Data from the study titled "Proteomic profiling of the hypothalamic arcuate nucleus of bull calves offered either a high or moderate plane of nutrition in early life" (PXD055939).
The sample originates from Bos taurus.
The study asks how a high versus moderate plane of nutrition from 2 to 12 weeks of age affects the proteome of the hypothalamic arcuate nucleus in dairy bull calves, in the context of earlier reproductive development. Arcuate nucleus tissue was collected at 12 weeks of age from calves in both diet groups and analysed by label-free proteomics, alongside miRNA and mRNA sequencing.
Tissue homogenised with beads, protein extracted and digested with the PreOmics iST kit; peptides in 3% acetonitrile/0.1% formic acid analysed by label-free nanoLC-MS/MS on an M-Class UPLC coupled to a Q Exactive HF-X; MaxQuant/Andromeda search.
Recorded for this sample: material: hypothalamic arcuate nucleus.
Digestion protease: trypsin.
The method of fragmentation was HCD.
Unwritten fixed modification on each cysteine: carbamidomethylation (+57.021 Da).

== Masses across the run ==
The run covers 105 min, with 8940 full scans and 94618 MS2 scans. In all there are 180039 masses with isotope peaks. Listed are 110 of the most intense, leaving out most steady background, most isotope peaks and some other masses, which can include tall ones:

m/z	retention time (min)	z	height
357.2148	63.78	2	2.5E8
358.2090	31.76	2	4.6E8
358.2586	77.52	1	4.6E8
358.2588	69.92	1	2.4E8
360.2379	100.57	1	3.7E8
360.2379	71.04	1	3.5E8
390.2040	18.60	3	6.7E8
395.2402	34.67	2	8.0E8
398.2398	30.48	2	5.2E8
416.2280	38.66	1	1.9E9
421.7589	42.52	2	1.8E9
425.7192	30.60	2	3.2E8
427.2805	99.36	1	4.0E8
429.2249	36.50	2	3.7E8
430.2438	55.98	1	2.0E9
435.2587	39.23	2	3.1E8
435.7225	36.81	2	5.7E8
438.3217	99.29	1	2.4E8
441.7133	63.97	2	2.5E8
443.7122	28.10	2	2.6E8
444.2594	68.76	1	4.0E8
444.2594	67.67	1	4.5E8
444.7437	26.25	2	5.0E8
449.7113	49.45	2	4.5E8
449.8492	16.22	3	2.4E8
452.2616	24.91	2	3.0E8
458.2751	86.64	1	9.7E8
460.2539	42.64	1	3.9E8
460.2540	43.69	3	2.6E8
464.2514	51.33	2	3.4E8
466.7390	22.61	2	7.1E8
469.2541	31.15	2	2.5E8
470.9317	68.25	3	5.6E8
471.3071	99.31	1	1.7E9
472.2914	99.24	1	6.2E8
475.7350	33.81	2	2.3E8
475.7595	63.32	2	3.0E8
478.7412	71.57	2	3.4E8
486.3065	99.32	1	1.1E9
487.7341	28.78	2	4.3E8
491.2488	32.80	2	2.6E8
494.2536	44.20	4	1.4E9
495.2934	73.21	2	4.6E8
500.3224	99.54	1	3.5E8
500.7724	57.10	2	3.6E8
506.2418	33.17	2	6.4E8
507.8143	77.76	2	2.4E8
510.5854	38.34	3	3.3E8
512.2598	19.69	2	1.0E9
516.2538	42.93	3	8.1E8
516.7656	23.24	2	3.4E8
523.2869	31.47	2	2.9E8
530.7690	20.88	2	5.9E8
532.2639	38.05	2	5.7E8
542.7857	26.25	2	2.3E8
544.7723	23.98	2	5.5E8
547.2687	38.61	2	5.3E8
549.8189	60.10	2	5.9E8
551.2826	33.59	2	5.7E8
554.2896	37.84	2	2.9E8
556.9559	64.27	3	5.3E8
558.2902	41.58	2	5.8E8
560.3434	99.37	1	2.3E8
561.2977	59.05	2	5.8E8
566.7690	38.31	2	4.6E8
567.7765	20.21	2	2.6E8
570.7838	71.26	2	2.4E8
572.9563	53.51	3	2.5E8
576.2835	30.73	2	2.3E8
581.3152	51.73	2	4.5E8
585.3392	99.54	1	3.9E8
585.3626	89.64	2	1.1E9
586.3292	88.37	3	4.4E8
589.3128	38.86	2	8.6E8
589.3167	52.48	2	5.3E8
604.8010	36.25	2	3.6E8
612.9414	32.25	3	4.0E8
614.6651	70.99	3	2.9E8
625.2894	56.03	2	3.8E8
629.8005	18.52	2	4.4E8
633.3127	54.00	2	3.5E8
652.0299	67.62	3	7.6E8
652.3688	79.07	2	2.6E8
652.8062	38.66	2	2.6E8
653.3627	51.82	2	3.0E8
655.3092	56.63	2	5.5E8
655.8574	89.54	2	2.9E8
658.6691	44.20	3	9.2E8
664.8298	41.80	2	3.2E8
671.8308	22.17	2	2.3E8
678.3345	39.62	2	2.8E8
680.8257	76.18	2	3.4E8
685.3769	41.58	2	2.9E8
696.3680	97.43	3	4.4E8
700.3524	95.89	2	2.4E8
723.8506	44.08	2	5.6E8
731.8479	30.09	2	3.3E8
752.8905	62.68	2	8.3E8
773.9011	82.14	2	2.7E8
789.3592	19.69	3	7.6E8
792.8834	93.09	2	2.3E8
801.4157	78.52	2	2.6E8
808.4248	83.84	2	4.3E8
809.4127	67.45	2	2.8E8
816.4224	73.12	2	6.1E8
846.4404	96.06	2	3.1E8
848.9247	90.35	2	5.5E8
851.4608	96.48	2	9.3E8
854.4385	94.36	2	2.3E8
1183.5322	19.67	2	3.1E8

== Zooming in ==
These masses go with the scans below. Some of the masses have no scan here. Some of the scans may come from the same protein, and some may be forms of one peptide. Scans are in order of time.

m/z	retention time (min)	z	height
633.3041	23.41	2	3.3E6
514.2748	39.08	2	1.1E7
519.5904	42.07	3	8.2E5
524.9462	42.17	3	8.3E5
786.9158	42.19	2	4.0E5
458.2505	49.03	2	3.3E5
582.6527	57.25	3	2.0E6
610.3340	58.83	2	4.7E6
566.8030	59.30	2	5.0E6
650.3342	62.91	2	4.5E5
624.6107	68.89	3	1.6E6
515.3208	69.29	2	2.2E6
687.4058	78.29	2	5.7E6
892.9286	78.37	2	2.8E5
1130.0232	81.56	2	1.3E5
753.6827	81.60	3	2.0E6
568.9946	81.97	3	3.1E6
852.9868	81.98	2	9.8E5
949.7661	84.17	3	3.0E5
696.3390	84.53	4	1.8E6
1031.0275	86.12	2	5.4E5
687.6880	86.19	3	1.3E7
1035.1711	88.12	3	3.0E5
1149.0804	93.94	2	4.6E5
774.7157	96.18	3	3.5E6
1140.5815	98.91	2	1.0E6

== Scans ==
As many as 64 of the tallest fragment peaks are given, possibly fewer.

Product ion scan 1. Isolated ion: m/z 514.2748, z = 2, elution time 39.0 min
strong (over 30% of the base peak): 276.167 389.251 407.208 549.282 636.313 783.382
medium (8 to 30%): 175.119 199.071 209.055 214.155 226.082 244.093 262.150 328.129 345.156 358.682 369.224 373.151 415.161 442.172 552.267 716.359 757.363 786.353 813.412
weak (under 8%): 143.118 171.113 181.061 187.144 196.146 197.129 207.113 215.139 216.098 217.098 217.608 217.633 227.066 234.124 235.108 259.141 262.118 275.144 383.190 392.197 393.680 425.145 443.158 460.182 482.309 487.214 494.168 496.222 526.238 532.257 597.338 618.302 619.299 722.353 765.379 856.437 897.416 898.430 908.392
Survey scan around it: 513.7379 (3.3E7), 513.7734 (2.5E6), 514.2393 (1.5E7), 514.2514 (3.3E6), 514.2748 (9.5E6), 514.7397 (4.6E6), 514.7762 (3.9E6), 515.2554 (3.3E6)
Assignment: LTPPLEDSR - 0.99
Matched peaks:
407.208: y7^2
262.150: y2
813.412: y7
716.359: y6
175.119: y1
358.682: y6^2
552.267: internal-PPLED
619.299: y5
197.129: b2-H2O
187.144: a2
215.139: b2
Probably co-isolated: ENFSCLTR/2 at m/z 513.74, with b2 244.093, y2 276.167, y3 389.251, y4 549.282, y5 636.313, y6 783.382

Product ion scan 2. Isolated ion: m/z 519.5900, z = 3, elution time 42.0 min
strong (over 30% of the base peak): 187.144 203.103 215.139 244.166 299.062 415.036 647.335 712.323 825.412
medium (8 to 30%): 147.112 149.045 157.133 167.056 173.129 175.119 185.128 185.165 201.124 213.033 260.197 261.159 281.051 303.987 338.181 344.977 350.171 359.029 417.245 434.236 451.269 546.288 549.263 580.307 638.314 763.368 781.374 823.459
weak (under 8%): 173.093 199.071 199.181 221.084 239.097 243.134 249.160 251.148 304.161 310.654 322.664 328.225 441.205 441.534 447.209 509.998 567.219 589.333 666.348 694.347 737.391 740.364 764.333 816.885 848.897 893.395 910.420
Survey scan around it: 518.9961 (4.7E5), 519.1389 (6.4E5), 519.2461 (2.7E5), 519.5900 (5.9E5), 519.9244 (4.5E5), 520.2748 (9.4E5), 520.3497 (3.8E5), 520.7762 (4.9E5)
Assignment: SLHIENSETELER - 0.99
Matched peaks:
647.335: y5
546.288: y4
417.245: y3
175.119: y1
338.181: b3
451.269: b4
580.307: b5
173.129: a2
763.368: b7-H2O
781.374: b7
201.124: b2
694.347: b6
304.161: y2
893.395: b8-NH3
447.209: b8-NH3^2
910.420: b8

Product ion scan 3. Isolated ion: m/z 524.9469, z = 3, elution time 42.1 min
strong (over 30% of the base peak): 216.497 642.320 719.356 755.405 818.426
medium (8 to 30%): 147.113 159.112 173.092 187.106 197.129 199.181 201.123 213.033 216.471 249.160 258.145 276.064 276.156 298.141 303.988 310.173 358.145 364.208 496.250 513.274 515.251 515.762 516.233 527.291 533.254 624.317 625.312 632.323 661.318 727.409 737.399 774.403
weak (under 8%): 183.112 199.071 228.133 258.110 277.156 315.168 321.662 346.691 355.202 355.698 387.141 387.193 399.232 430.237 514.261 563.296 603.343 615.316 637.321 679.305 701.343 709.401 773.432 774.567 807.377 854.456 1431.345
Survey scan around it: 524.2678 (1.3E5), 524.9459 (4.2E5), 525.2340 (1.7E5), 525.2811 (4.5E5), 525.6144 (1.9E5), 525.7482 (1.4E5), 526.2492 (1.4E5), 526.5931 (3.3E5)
Assignment: ELRDQIVSVQEEK - 0.99
Matched peaks:
719.356: y6
642.320: b5
755.405: b6
818.426: y7
737.399: b6-H2O
624.317: b5-H2O
727.409: a6
632.323: y5
516.233: y4-NH3
147.113: y1
533.254: y4
513.274: internal-LRDQ
276.156: y2
515.251: y4-H2O
187.106: internal-VS
159.112: internal-VS-CO
496.250: b4-H2O
258.145: y2-H2O
228.133: internal-VQ
321.662: b5^2
387.193: y3-H2O
701.343: y6-H2O
399.232: b3
258.110: internal-QE
514.261: b4
315.168: internal-SVQ

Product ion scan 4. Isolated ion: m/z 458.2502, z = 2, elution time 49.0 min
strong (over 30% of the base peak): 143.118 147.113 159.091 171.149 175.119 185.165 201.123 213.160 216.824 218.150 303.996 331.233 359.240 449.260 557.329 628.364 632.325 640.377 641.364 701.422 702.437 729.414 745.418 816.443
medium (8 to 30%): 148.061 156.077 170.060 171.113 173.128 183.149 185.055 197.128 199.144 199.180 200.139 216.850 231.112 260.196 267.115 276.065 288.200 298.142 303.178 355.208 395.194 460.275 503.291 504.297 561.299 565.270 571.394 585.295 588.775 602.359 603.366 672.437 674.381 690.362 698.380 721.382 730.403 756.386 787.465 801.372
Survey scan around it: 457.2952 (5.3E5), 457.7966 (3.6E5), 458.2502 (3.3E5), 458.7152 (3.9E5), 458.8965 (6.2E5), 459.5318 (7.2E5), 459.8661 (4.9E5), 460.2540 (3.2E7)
Assignment: WTAPEALK - 0.99
Matched peaks:
159.091: imm. W
147.113: y1
628.364: y6
557.329: y5
729.414: y7
331.233: y3
260.196: y2
460.275: y4

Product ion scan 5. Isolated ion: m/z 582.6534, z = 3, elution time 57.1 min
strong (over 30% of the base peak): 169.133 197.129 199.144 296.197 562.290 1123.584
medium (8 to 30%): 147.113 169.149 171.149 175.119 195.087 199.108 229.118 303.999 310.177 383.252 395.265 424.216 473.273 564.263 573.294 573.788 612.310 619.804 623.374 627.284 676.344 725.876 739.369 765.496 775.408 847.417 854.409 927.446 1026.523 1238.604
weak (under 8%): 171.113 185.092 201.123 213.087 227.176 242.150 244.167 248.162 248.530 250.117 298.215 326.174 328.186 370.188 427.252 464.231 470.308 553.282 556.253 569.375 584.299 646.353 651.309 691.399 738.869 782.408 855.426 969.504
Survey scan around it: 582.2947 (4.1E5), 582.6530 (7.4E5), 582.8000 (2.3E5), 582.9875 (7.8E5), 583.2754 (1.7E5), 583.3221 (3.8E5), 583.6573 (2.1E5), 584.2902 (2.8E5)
Assignment: PVVVLDPVSTHEPQTK - 0.99
Matched peaks:
169.133: a2
562.290: y10^2
197.129: b2
199.144: internal-VV
296.197: b3
1123.584: y10
473.273: y4
927.446: y8
775.408: y14^2
147.113: y1
1026.523: y9
619.804: y11^2
739.369: y6
171.149: internal-VV-CO
676.344: y12^2
1238.604: y11
725.876: y13^2
229.118: internal-LD
395.265: b4
623.374: b6
248.162: y2
201.123: internal-LD-CO
427.252: internal-VVLD
651.309: internal-PVSTHE
553.282: y10-H2O^2
213.087: internal-DP
584.299: y5-H2O
464.231: y8^2
328.186: internal-VLD
370.188: y6^2
185.092: internal-DP-CO

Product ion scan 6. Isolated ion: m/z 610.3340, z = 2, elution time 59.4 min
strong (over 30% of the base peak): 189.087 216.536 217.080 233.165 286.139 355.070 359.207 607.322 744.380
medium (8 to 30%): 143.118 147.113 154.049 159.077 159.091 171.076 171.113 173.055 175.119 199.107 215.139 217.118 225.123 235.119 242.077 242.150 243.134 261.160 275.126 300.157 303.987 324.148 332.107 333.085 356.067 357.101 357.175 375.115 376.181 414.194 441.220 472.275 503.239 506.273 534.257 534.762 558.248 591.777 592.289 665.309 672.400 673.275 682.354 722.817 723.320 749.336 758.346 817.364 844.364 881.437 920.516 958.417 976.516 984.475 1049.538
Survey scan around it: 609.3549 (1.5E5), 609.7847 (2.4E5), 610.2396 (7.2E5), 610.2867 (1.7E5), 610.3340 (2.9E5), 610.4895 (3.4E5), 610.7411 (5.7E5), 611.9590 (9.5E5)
Assignment: VADVYSLPVEK - 0.90
Matched peaks:
286.139: b3
143.118: a2
472.275: y4
171.113: b2
147.113: y1
1049.538: y9
672.400: y6
Probably co-isolated: SEDGSDCGDADFDWHHTFPSR/4 at m/z 610.24, with y1 175.119, b2 217.080, b3 332.107, y4 506.273, y5 607.322, y6 744.380, y7 881.437

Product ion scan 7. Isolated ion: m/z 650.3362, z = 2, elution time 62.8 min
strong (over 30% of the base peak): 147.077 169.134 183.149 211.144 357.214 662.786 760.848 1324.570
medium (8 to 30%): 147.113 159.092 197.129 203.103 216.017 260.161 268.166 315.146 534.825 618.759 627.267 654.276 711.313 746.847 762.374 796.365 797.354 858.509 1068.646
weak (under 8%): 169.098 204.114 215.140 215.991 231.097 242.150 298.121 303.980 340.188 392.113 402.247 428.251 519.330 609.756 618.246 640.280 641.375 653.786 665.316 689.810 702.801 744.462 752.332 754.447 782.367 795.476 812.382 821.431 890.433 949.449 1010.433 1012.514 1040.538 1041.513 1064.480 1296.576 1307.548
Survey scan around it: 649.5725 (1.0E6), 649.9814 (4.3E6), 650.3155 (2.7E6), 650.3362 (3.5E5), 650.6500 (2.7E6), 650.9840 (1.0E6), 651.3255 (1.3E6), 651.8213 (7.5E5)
Assignment: DM[Oxidation]ELIYPFKK - 0.90
Matched peaks:
147.113: y1
519.330: y4
795.476: y6
392.113: b3
Probably co-isolated: WQNVHFHCSGAPVAPLQ/3 at m/z 649.98, with y1 147.077, y2 260.161, b2 315.146, y3 357.214, y4 428.251, b5 665.316, b6 812.382, b7 949.449, b11 1324.570

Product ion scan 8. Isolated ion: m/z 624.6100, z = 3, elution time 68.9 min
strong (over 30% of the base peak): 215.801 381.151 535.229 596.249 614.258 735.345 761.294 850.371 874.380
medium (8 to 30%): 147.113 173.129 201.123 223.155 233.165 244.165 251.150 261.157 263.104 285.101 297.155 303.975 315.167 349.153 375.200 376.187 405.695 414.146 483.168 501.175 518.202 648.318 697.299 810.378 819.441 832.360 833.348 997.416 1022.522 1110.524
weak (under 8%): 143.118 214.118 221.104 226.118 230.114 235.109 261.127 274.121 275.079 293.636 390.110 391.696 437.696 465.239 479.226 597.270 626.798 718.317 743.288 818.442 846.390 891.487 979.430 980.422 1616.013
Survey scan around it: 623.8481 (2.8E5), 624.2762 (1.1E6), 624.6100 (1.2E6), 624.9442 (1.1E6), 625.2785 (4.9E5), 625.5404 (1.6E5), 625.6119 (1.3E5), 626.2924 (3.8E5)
Assignment: M[Oxidation]HESMKLFDSICNNK isolated at M+2 - 0.90
Matched peaks:
850.371: y7
735.345: y6
535.229: y4
648.318: y5
375.200: y3
501.175: b4
147.113: y1
832.360: y7-H2O
261.157: y2
376.187: internal-LFD
1110.524: y9
414.146: b3
518.202: y4-NH3
833.348: y7-NH3
285.101: b2
483.168: b4-H2O
980.422: y8-NH3
221.104: b2-CH4SO
718.317: y6-NH3
979.430: y8-H2O
743.288: b6-NH3

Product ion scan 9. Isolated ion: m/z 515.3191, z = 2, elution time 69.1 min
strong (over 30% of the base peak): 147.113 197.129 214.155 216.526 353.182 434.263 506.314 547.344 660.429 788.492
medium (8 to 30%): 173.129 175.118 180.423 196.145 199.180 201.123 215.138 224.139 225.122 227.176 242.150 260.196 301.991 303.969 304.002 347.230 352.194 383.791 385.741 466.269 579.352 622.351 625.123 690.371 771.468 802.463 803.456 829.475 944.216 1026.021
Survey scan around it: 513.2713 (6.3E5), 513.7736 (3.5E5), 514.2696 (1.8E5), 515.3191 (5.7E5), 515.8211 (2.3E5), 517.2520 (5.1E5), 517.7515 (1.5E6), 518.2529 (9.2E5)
Assignment: QLQLISSLK - 0.99
Matched peaks:
506.314: prec-H2O^2
353.182: b3-NH3
434.263: y4
660.429: y6
547.344: y5
788.492: y7
214.155: a2
147.113: y1
242.150: b2
227.176: internal-LI
771.468: y7-NH3
201.123: internal-IS
224.139: b2-H2O
385.741: y7-H2O^2
225.122: b2-NH3
260.196: y2
173.129: internal-IS-CO
352.194: b3-H2O
347.230: y3
579.352: b5-NH3
199.180: internal-LI-CO
466.269: b4-NH3

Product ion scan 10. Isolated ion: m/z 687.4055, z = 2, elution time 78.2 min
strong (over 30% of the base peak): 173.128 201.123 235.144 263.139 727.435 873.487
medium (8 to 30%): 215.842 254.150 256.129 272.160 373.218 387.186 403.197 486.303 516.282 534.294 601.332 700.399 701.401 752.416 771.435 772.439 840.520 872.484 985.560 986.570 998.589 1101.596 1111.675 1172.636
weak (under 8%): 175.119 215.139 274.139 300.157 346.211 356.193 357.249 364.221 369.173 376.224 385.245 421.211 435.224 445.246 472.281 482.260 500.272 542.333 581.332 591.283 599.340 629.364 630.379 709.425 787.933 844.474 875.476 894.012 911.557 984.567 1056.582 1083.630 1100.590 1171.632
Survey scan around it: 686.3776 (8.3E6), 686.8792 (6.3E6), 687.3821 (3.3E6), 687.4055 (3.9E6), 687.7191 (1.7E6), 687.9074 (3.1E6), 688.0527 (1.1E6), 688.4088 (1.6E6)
Assignment: YVISAIPPTLTAK - 0.99
Matched peaks:
727.435: y7
235.144: a2
263.139: b2
201.123: y2-NH3
998.589: y10
840.520: y8
1111.675: y11
534.294: b5
516.282: b5-H2O
911.557: y9
709.425: y7-H2O
376.224: b3
629.364: b6-H2O
630.379: y6
215.139: internal-TL
581.332: internal-PPTLTA
385.245: internal-ISAI
445.246: b4-H2O
364.221: y7^2
Probably co-isolated: SLADLTAVDIPTR/2 at m/z 686.38, with y1 175.119, b3 272.160, y3 373.218, b4 387.186, y4 486.303, b5 500.272, y5 601.332, y6 700.399, y7 771.435, y8 872.484, y10 1100.590, y11 1171.632

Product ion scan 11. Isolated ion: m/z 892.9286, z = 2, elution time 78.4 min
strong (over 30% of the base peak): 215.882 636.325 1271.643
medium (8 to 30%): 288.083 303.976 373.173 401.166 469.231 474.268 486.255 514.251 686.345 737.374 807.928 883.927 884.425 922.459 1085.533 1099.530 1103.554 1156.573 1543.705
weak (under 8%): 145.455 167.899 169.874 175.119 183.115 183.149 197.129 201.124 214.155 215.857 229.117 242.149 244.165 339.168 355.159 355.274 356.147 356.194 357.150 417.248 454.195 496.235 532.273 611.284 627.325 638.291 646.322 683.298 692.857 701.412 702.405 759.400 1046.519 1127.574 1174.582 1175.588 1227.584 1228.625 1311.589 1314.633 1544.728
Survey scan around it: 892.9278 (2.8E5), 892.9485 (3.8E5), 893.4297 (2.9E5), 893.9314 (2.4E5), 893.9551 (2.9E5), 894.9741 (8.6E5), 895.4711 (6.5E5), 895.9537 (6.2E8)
Assignment: QLNDSAAYYLNDLER - 0.99
Matched peaks:
884.425: prec-NH3^2
1156.573: y9
1085.533: y8
922.459: y7
883.927: prec-H2O^2
1543.705: y13
175.119: y1
454.195: b4-NH3
759.400: y6
1227.584: y10
214.155: a2
646.322: y5
683.298: b7-NH3
1314.633: y11
417.248: y3
339.168: b3-NH3
532.273: y4
242.149: b2
611.284: b6-H2O
356.194: b3

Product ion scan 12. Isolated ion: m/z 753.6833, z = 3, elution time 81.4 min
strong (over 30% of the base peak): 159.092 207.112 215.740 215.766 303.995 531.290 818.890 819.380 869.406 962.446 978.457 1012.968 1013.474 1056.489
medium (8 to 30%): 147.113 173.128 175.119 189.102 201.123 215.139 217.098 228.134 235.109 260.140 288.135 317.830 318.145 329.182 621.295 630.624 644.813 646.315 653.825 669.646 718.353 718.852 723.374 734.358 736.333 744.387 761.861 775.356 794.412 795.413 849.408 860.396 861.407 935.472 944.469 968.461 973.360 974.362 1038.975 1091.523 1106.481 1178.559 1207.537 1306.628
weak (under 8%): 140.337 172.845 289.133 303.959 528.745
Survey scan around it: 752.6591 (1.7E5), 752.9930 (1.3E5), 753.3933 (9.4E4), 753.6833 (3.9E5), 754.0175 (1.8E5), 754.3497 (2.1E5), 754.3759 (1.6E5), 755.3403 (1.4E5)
Assignment: FSTWTNSEFRDLEDGGLER - 0.99
Matched peaks:
869.406: y15^2
962.446: y16^2
1013.474: y17^2 13C
159.092: imm. W
818.890: y14^2
1012.968: y17^2
531.290: y5
978.457: b17^2
1056.489: y18^2
207.112: a2
318.145: b3-H2O
644.813: y11-H2O^2
175.119: y1
235.109: b2
653.825: y11^2
217.098: b2-H2O
260.140: internal-TW-CO
775.356: y7
646.315: y6
288.135: internal-TW
761.861: y13^2
1306.628: y11
228.134: internal-GGL
860.396: y15-H2O^2
718.852: y12^2 13C
718.353: y12^2

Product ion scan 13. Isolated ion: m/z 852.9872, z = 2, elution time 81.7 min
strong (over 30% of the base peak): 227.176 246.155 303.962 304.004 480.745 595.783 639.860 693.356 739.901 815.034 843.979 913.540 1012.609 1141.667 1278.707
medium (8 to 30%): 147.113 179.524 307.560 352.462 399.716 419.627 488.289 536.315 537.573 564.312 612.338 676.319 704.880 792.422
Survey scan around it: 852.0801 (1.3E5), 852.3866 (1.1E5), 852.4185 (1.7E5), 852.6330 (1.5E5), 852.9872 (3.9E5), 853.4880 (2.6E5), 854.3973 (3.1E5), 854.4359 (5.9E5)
Assignment: LLAEHEVNVLVLEAR - 0.99
Matched peaks:
1141.667: y10
639.860: y11^2
1012.609: y9
739.901: y13^2
913.540: y8
693.356: b6
1278.707: y11
843.979: prec-H2O^2
246.155: y2
227.176: b2
792.422: b7
488.289: y4
564.312: b5
536.315: a5

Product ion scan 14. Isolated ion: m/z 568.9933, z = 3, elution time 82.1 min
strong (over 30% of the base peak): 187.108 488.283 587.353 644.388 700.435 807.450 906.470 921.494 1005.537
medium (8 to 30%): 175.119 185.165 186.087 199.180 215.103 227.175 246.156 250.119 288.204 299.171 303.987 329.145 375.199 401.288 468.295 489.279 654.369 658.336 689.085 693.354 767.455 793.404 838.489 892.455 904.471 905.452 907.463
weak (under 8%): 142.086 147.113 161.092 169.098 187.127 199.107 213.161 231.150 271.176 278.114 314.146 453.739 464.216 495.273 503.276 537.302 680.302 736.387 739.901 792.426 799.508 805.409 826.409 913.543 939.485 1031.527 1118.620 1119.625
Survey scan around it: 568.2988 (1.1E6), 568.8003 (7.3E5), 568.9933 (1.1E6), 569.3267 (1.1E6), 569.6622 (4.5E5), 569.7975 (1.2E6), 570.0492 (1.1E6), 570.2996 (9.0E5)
The same neutral mass as scan 13, in a different charge state and at about the same time. The peaks in common include scan 13's b2, b6, b7, y2, y4, y8 and y13^2.
Assignment: LLAEHEVNVLVLEAR - 0.99
Matched peaks:
587.353: y5
488.283: y4
906.470: b8
1005.537: b9
700.435: y6
246.156: y2
175.119: y1
199.180: a2
375.199: y3
227.175: b2
693.354: b6
792.426: b7
453.739: b8^2
799.508: y7
739.901: y13^2
913.543: y8
503.276: b9^2
1118.620: b10
Probably co-isolated: DVNYGWIIR/2 at m/z 568.30, with b2 215.103, y2 288.204, b3 329.145, y3 401.288, y5 644.388, y6 807.450, y7 921.494

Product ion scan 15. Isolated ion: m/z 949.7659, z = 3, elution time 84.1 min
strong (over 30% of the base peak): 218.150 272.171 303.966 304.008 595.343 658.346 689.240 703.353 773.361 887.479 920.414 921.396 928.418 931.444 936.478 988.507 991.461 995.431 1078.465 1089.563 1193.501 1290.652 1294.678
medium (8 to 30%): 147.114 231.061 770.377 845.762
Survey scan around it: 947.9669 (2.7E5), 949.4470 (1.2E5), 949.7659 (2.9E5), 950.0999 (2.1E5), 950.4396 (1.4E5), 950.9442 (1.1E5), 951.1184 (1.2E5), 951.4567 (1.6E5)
Assignment: LGPDVITEEINIDDEDSAM[Oxidation]DPEDVAK isolated at M+1 - 0.90
Matched peaks:
658.346: y6
1294.678: b12
920.414: y8
595.343: b6
773.361: y7
218.150: y2
936.478: b9-H2O
1193.501: y11
1078.465: y10
147.114: y1

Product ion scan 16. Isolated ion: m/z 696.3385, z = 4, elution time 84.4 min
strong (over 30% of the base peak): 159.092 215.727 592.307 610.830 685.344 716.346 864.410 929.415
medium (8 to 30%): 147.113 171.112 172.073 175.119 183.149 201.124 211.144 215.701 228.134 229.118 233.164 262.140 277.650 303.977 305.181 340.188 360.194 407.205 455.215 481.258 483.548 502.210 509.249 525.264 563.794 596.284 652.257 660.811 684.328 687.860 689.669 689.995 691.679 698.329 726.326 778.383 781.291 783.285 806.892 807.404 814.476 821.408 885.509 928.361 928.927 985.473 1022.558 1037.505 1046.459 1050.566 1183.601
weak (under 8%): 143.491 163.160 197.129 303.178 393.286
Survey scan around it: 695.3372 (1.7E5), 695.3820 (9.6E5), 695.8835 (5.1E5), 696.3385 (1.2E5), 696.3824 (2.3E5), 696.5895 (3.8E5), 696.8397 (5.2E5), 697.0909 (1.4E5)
Assignment: DKEETLPLEDGWWGPGVRPTAGEDK - 0.99
Matched peaks:
685.344: y13^2
592.307: y12^2
159.092: imm. W
864.410: y16^2
716.346: b6
563.794: y11^2
806.892: y15^2
147.113: y1
262.140: y2
455.215: internal-PLED
698.329: b6-H2O
689.669: y19^3
1037.505: b9-H2O
985.473: y18^2
928.927: y17^2
340.188: internal-PLE
1183.601: y12
407.205: b7^2
778.383: y14^2
502.210: b4

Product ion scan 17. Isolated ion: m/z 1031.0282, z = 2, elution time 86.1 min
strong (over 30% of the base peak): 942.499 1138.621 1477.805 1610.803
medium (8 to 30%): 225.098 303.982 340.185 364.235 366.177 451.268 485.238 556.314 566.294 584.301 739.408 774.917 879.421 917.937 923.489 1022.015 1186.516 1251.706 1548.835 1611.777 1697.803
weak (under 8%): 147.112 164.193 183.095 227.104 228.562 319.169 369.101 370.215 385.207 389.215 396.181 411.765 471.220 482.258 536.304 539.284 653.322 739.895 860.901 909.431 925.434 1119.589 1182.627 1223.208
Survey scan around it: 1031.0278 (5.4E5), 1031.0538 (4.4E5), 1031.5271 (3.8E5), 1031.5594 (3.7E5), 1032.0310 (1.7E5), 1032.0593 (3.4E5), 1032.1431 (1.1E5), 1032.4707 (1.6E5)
Assignment: IIHSPLTICFPEYTGANK - 0.90
Matched peaks:
1610.803: y14
364.235: b3
451.268: b4
879.421: y8
917.937: y16^2
1697.803: y15
1186.516: y10
1022.015: prec-H2O^2
909.431: y16-NH3^2
1182.627: b10
653.322: y6
389.215: y4
147.112: y1

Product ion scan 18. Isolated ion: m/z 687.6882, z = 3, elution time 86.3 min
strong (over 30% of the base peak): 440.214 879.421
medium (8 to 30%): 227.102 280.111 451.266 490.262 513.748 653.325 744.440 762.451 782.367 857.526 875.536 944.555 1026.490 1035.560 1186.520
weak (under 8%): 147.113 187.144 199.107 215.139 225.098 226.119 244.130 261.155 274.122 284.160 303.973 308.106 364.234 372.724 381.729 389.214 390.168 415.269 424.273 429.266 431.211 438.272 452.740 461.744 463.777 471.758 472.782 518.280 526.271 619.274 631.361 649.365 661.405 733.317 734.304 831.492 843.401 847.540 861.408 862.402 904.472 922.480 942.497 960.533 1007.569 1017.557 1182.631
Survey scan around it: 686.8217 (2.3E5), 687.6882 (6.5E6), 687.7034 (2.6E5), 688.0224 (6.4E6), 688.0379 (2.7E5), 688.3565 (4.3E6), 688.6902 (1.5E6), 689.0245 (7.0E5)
The same neutral mass as scan 17, at another charge and at about the same time. The peaks in common include scan 17's b3, b4, b10, y1, y4, y6, y8 and y10.
Assignment: IIHSPLTICFPEYTGANK - 0.99
Matched peaks:
879.421: y8
440.214: y8^2
1026.490: y9
744.440: b7-H2O
653.325: y6
762.451: b7
1035.560: b9
875.536: b8
451.266: b4
857.526: b8-H2O
782.367: y7
1186.520: y10
490.262: y5
280.111: internal-CF-CO
513.748: y9^2
227.102: internal-PE
389.214: y4
661.405: b6
1182.631: b10
199.107: internal-PE-CO
619.274: internal-PEYTGA
364.234: b3
372.724: b7-H2O^2
261.155: y2
308.106: internal-CF
862.402: y8-NH3
187.144: internal-LT-CO
429.266: b8-H2O^2
861.408: y8-H2O
390.168: internal-PEY
225.098: internal-HS
147.113: y1
438.272: b8^2
215.139: internal-LT
381.729: b7^2
274.122: internal-IC
244.130: y2-NH3
1017.557: b9-H2O
431.211: y8-H2O^2
847.540: a8
1007.569: a9

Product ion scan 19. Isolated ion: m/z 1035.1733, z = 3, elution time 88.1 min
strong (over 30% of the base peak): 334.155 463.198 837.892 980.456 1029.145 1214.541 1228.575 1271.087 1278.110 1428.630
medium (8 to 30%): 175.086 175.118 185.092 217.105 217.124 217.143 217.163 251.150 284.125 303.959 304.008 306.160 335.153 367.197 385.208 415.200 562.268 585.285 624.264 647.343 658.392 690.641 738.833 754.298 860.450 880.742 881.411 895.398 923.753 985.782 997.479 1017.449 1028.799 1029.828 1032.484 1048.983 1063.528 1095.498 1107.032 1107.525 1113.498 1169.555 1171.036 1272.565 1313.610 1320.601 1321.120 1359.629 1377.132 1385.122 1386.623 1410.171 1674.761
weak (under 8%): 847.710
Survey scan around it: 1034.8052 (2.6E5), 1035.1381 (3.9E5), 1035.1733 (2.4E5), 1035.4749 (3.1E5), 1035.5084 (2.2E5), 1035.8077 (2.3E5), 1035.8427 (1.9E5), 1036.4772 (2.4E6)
Assignment: SPVTYVDQSSENITVETLNRELYECR isolated at M+1 - 0.90
Matched peaks:
1029.145: prec-NH3^3
1228.575: y20^2
1278.110: y21^2
1171.036: y19^2
1107.525: y18^2 13C
1410.171: y23^2
1359.629: y22^2
647.343: b6
385.208: b4
367.197: b4-H2O
185.092: b2
175.118: y1
1107.032: y18^2
335.153: y2
1063.528: y17^2

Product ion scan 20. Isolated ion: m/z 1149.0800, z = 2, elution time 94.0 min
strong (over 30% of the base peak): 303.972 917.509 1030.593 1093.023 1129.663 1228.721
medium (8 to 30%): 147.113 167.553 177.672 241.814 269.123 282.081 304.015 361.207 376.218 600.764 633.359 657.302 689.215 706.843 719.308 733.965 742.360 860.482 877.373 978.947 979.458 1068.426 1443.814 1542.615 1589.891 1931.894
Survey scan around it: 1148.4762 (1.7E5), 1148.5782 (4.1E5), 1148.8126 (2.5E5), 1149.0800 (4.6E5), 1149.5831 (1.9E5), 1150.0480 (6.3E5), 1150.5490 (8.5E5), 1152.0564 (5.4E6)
Assignment: TSDAGQM[Oxidation]FDVVVIGGGISGLSAAK isolated at M+1 - 0.90
Matched peaks:
917.509: y11
1129.663: y13
1030.593: y12
1228.721: y14
860.482: y10
1589.891: y17
633.359: y7
376.218: y4
147.113: y1
1068.426: b10

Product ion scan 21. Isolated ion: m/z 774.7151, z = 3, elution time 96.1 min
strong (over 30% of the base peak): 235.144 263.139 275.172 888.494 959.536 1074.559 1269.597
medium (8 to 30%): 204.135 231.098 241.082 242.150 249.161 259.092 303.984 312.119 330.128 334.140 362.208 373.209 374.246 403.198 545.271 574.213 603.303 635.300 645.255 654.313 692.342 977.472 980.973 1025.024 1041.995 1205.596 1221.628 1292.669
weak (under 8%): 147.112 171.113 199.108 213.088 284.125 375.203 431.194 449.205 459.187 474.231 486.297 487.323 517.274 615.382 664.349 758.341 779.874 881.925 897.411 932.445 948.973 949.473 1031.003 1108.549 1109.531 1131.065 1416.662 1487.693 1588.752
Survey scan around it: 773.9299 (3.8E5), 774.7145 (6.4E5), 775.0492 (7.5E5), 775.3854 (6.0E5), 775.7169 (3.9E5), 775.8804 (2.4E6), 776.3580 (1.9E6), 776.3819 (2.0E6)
Assignment: VYVPTGFAAFPCELM[Oxidation]HLPEK - 0.99
Matched peaks:
263.139: b2
235.144: a2
1269.597: y10
373.209: y3
980.973: y17^2
603.303: y10-CH4SO^2
1205.596: y10-CH4SO
545.271: internal-PTGFAA
654.313: y17^3
635.300: y10^2
362.208: b3
403.198: internal-PTGF
779.874: y13^2
1416.662: y11
147.112: y1
949.473: y17-CH4SO^2 13C
1108.549: y9-CH4SO
881.925: y15^2
932.445: y16^2
1487.693: y12
948.973: y17-CH4SO^2
486.297: y4

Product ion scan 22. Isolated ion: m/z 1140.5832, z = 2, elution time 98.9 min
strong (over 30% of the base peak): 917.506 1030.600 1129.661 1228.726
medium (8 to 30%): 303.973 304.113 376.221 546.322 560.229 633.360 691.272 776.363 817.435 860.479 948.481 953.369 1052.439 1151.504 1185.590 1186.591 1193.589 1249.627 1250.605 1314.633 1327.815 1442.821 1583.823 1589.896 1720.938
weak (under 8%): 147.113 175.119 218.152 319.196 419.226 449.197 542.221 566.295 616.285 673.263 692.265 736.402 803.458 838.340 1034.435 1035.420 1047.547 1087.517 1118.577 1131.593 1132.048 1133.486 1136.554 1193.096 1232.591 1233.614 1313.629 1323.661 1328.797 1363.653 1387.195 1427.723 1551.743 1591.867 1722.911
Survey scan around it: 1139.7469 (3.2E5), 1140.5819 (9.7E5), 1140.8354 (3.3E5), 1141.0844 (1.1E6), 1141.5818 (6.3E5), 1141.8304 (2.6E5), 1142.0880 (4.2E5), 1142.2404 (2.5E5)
Assignment: TSDAGQMFDVVVIGGGISGLSAAK - 0.99
Matched peaks:
917.506: y11
1129.661: y13
1030.600: y12
1228.726: y14
1589.896: y17
1442.821: y16
1720.938: y18
860.479: y10
1052.439: b10
1327.815: y15
376.221: y4
633.360: y7
953.369: b9
560.229: b6
1151.504: b11
546.322: y6
691.272: b7
304.113: b3
1034.435: b10-H2O
147.113: y1
542.221: b6-H2O
673.263: b7-H2O
1133.486: b11-H2O
803.458: y9
838.340: b8
1363.653: b13
218.152: y2
1131.593: prec-H2O^2
1035.420: b10-NH3
1132.048: prec-NH3^2

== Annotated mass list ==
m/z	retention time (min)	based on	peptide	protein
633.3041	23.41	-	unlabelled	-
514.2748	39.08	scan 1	LTPPLEDSR	EPHX1
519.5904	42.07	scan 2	SLHIENSETELER	SHTN1
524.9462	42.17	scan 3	ELRDQIVSVQEEK	SHTN1
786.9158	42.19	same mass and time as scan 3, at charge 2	ELRDQIVSVQEEK	SHTN1
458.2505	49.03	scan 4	WTAPEALK	MATK
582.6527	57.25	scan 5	PVVVLDPVSTHEPQTK	SHTN1
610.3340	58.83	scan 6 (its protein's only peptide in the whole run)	VADVYSLPVEK	USP40 (rests on one peptide)
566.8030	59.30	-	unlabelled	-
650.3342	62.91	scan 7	DM[Oxidation]ELIYPFKK	EPHX1
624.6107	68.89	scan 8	M[Oxidation]HESMKLFDSICNNK isolated at M+2	GNAI2
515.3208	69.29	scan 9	QLQLISSLK	SHTN1
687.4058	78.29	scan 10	YVISAIPPTLTAK	MAOA
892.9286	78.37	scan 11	QLNDSAAYYLNDLER	GNAI2
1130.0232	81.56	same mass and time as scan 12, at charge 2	FSTWTNSEFRDLEDGGLER	EPHX1
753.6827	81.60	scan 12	FSTWTNSEFRDLEDGGLER	EPHX1
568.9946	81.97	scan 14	LLAEHEVNVLVLEAR	MAOA
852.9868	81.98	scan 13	LLAEHEVNVLVLEAR	MAOA
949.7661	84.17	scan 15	LGPDVITEEINIDDEDSAM[Oxidation]DPEDVAK isolated at M+1	SHTN1
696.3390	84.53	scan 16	DKEETLPLEDGWWGPGVRPTAGEDK	EPHX1
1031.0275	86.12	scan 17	IIHSPLTICFPEYTGANK	GNAI2
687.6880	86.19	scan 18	IIHSPLTICFPEYTGANK	GNAI2
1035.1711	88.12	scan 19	SPVTYVDQSSENITVETLNRELYECR isolated at M+1	MAOA
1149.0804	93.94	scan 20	TSDAGQM[Oxidation]FDVVVIGGGISGLSAAK isolated at M+1	MAOA
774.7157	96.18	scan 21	VYVPTGFAAFPCELM[Oxidation]HLPEK	EPHX1
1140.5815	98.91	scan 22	TSDAGQMFDVVVIGGGISGLSAAK	MAOA

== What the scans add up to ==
- Scans 1, 7, 12, 16 and 21: 5 peptides of Epoxide hydrolase 1 (EPHX1, A0A3Q1M9R4). These scans cover residues 81-105, 131-139, 337-346, 387-405 and 447-466 of its 510 residues.
- Scans 2, 3, 5, 9 and 15: 5 peptides of Shootin-1 (SHTN1, A0A3Q1MCX8). These scans cover residues 9-17, 108-133, 146-158, 468-480 and 579-594 of its 628 residues.
- Scans 8, 11, 17 and 18: 3 peptides of Guanine nucleotide-binding protein G(i) subunit alpha-2 (GNAI2, F6RQC9). These scans cover residues 229-243, 325-339 and 360-377 of its 436 residues.
- Scans 10, 13, 14, 19, 20 and 22: 4 peptides of Amine oxidase [flavin-containing] A (MAOA, P21398). These scans cover residues 7-45 and 242-280 of its 527 residues.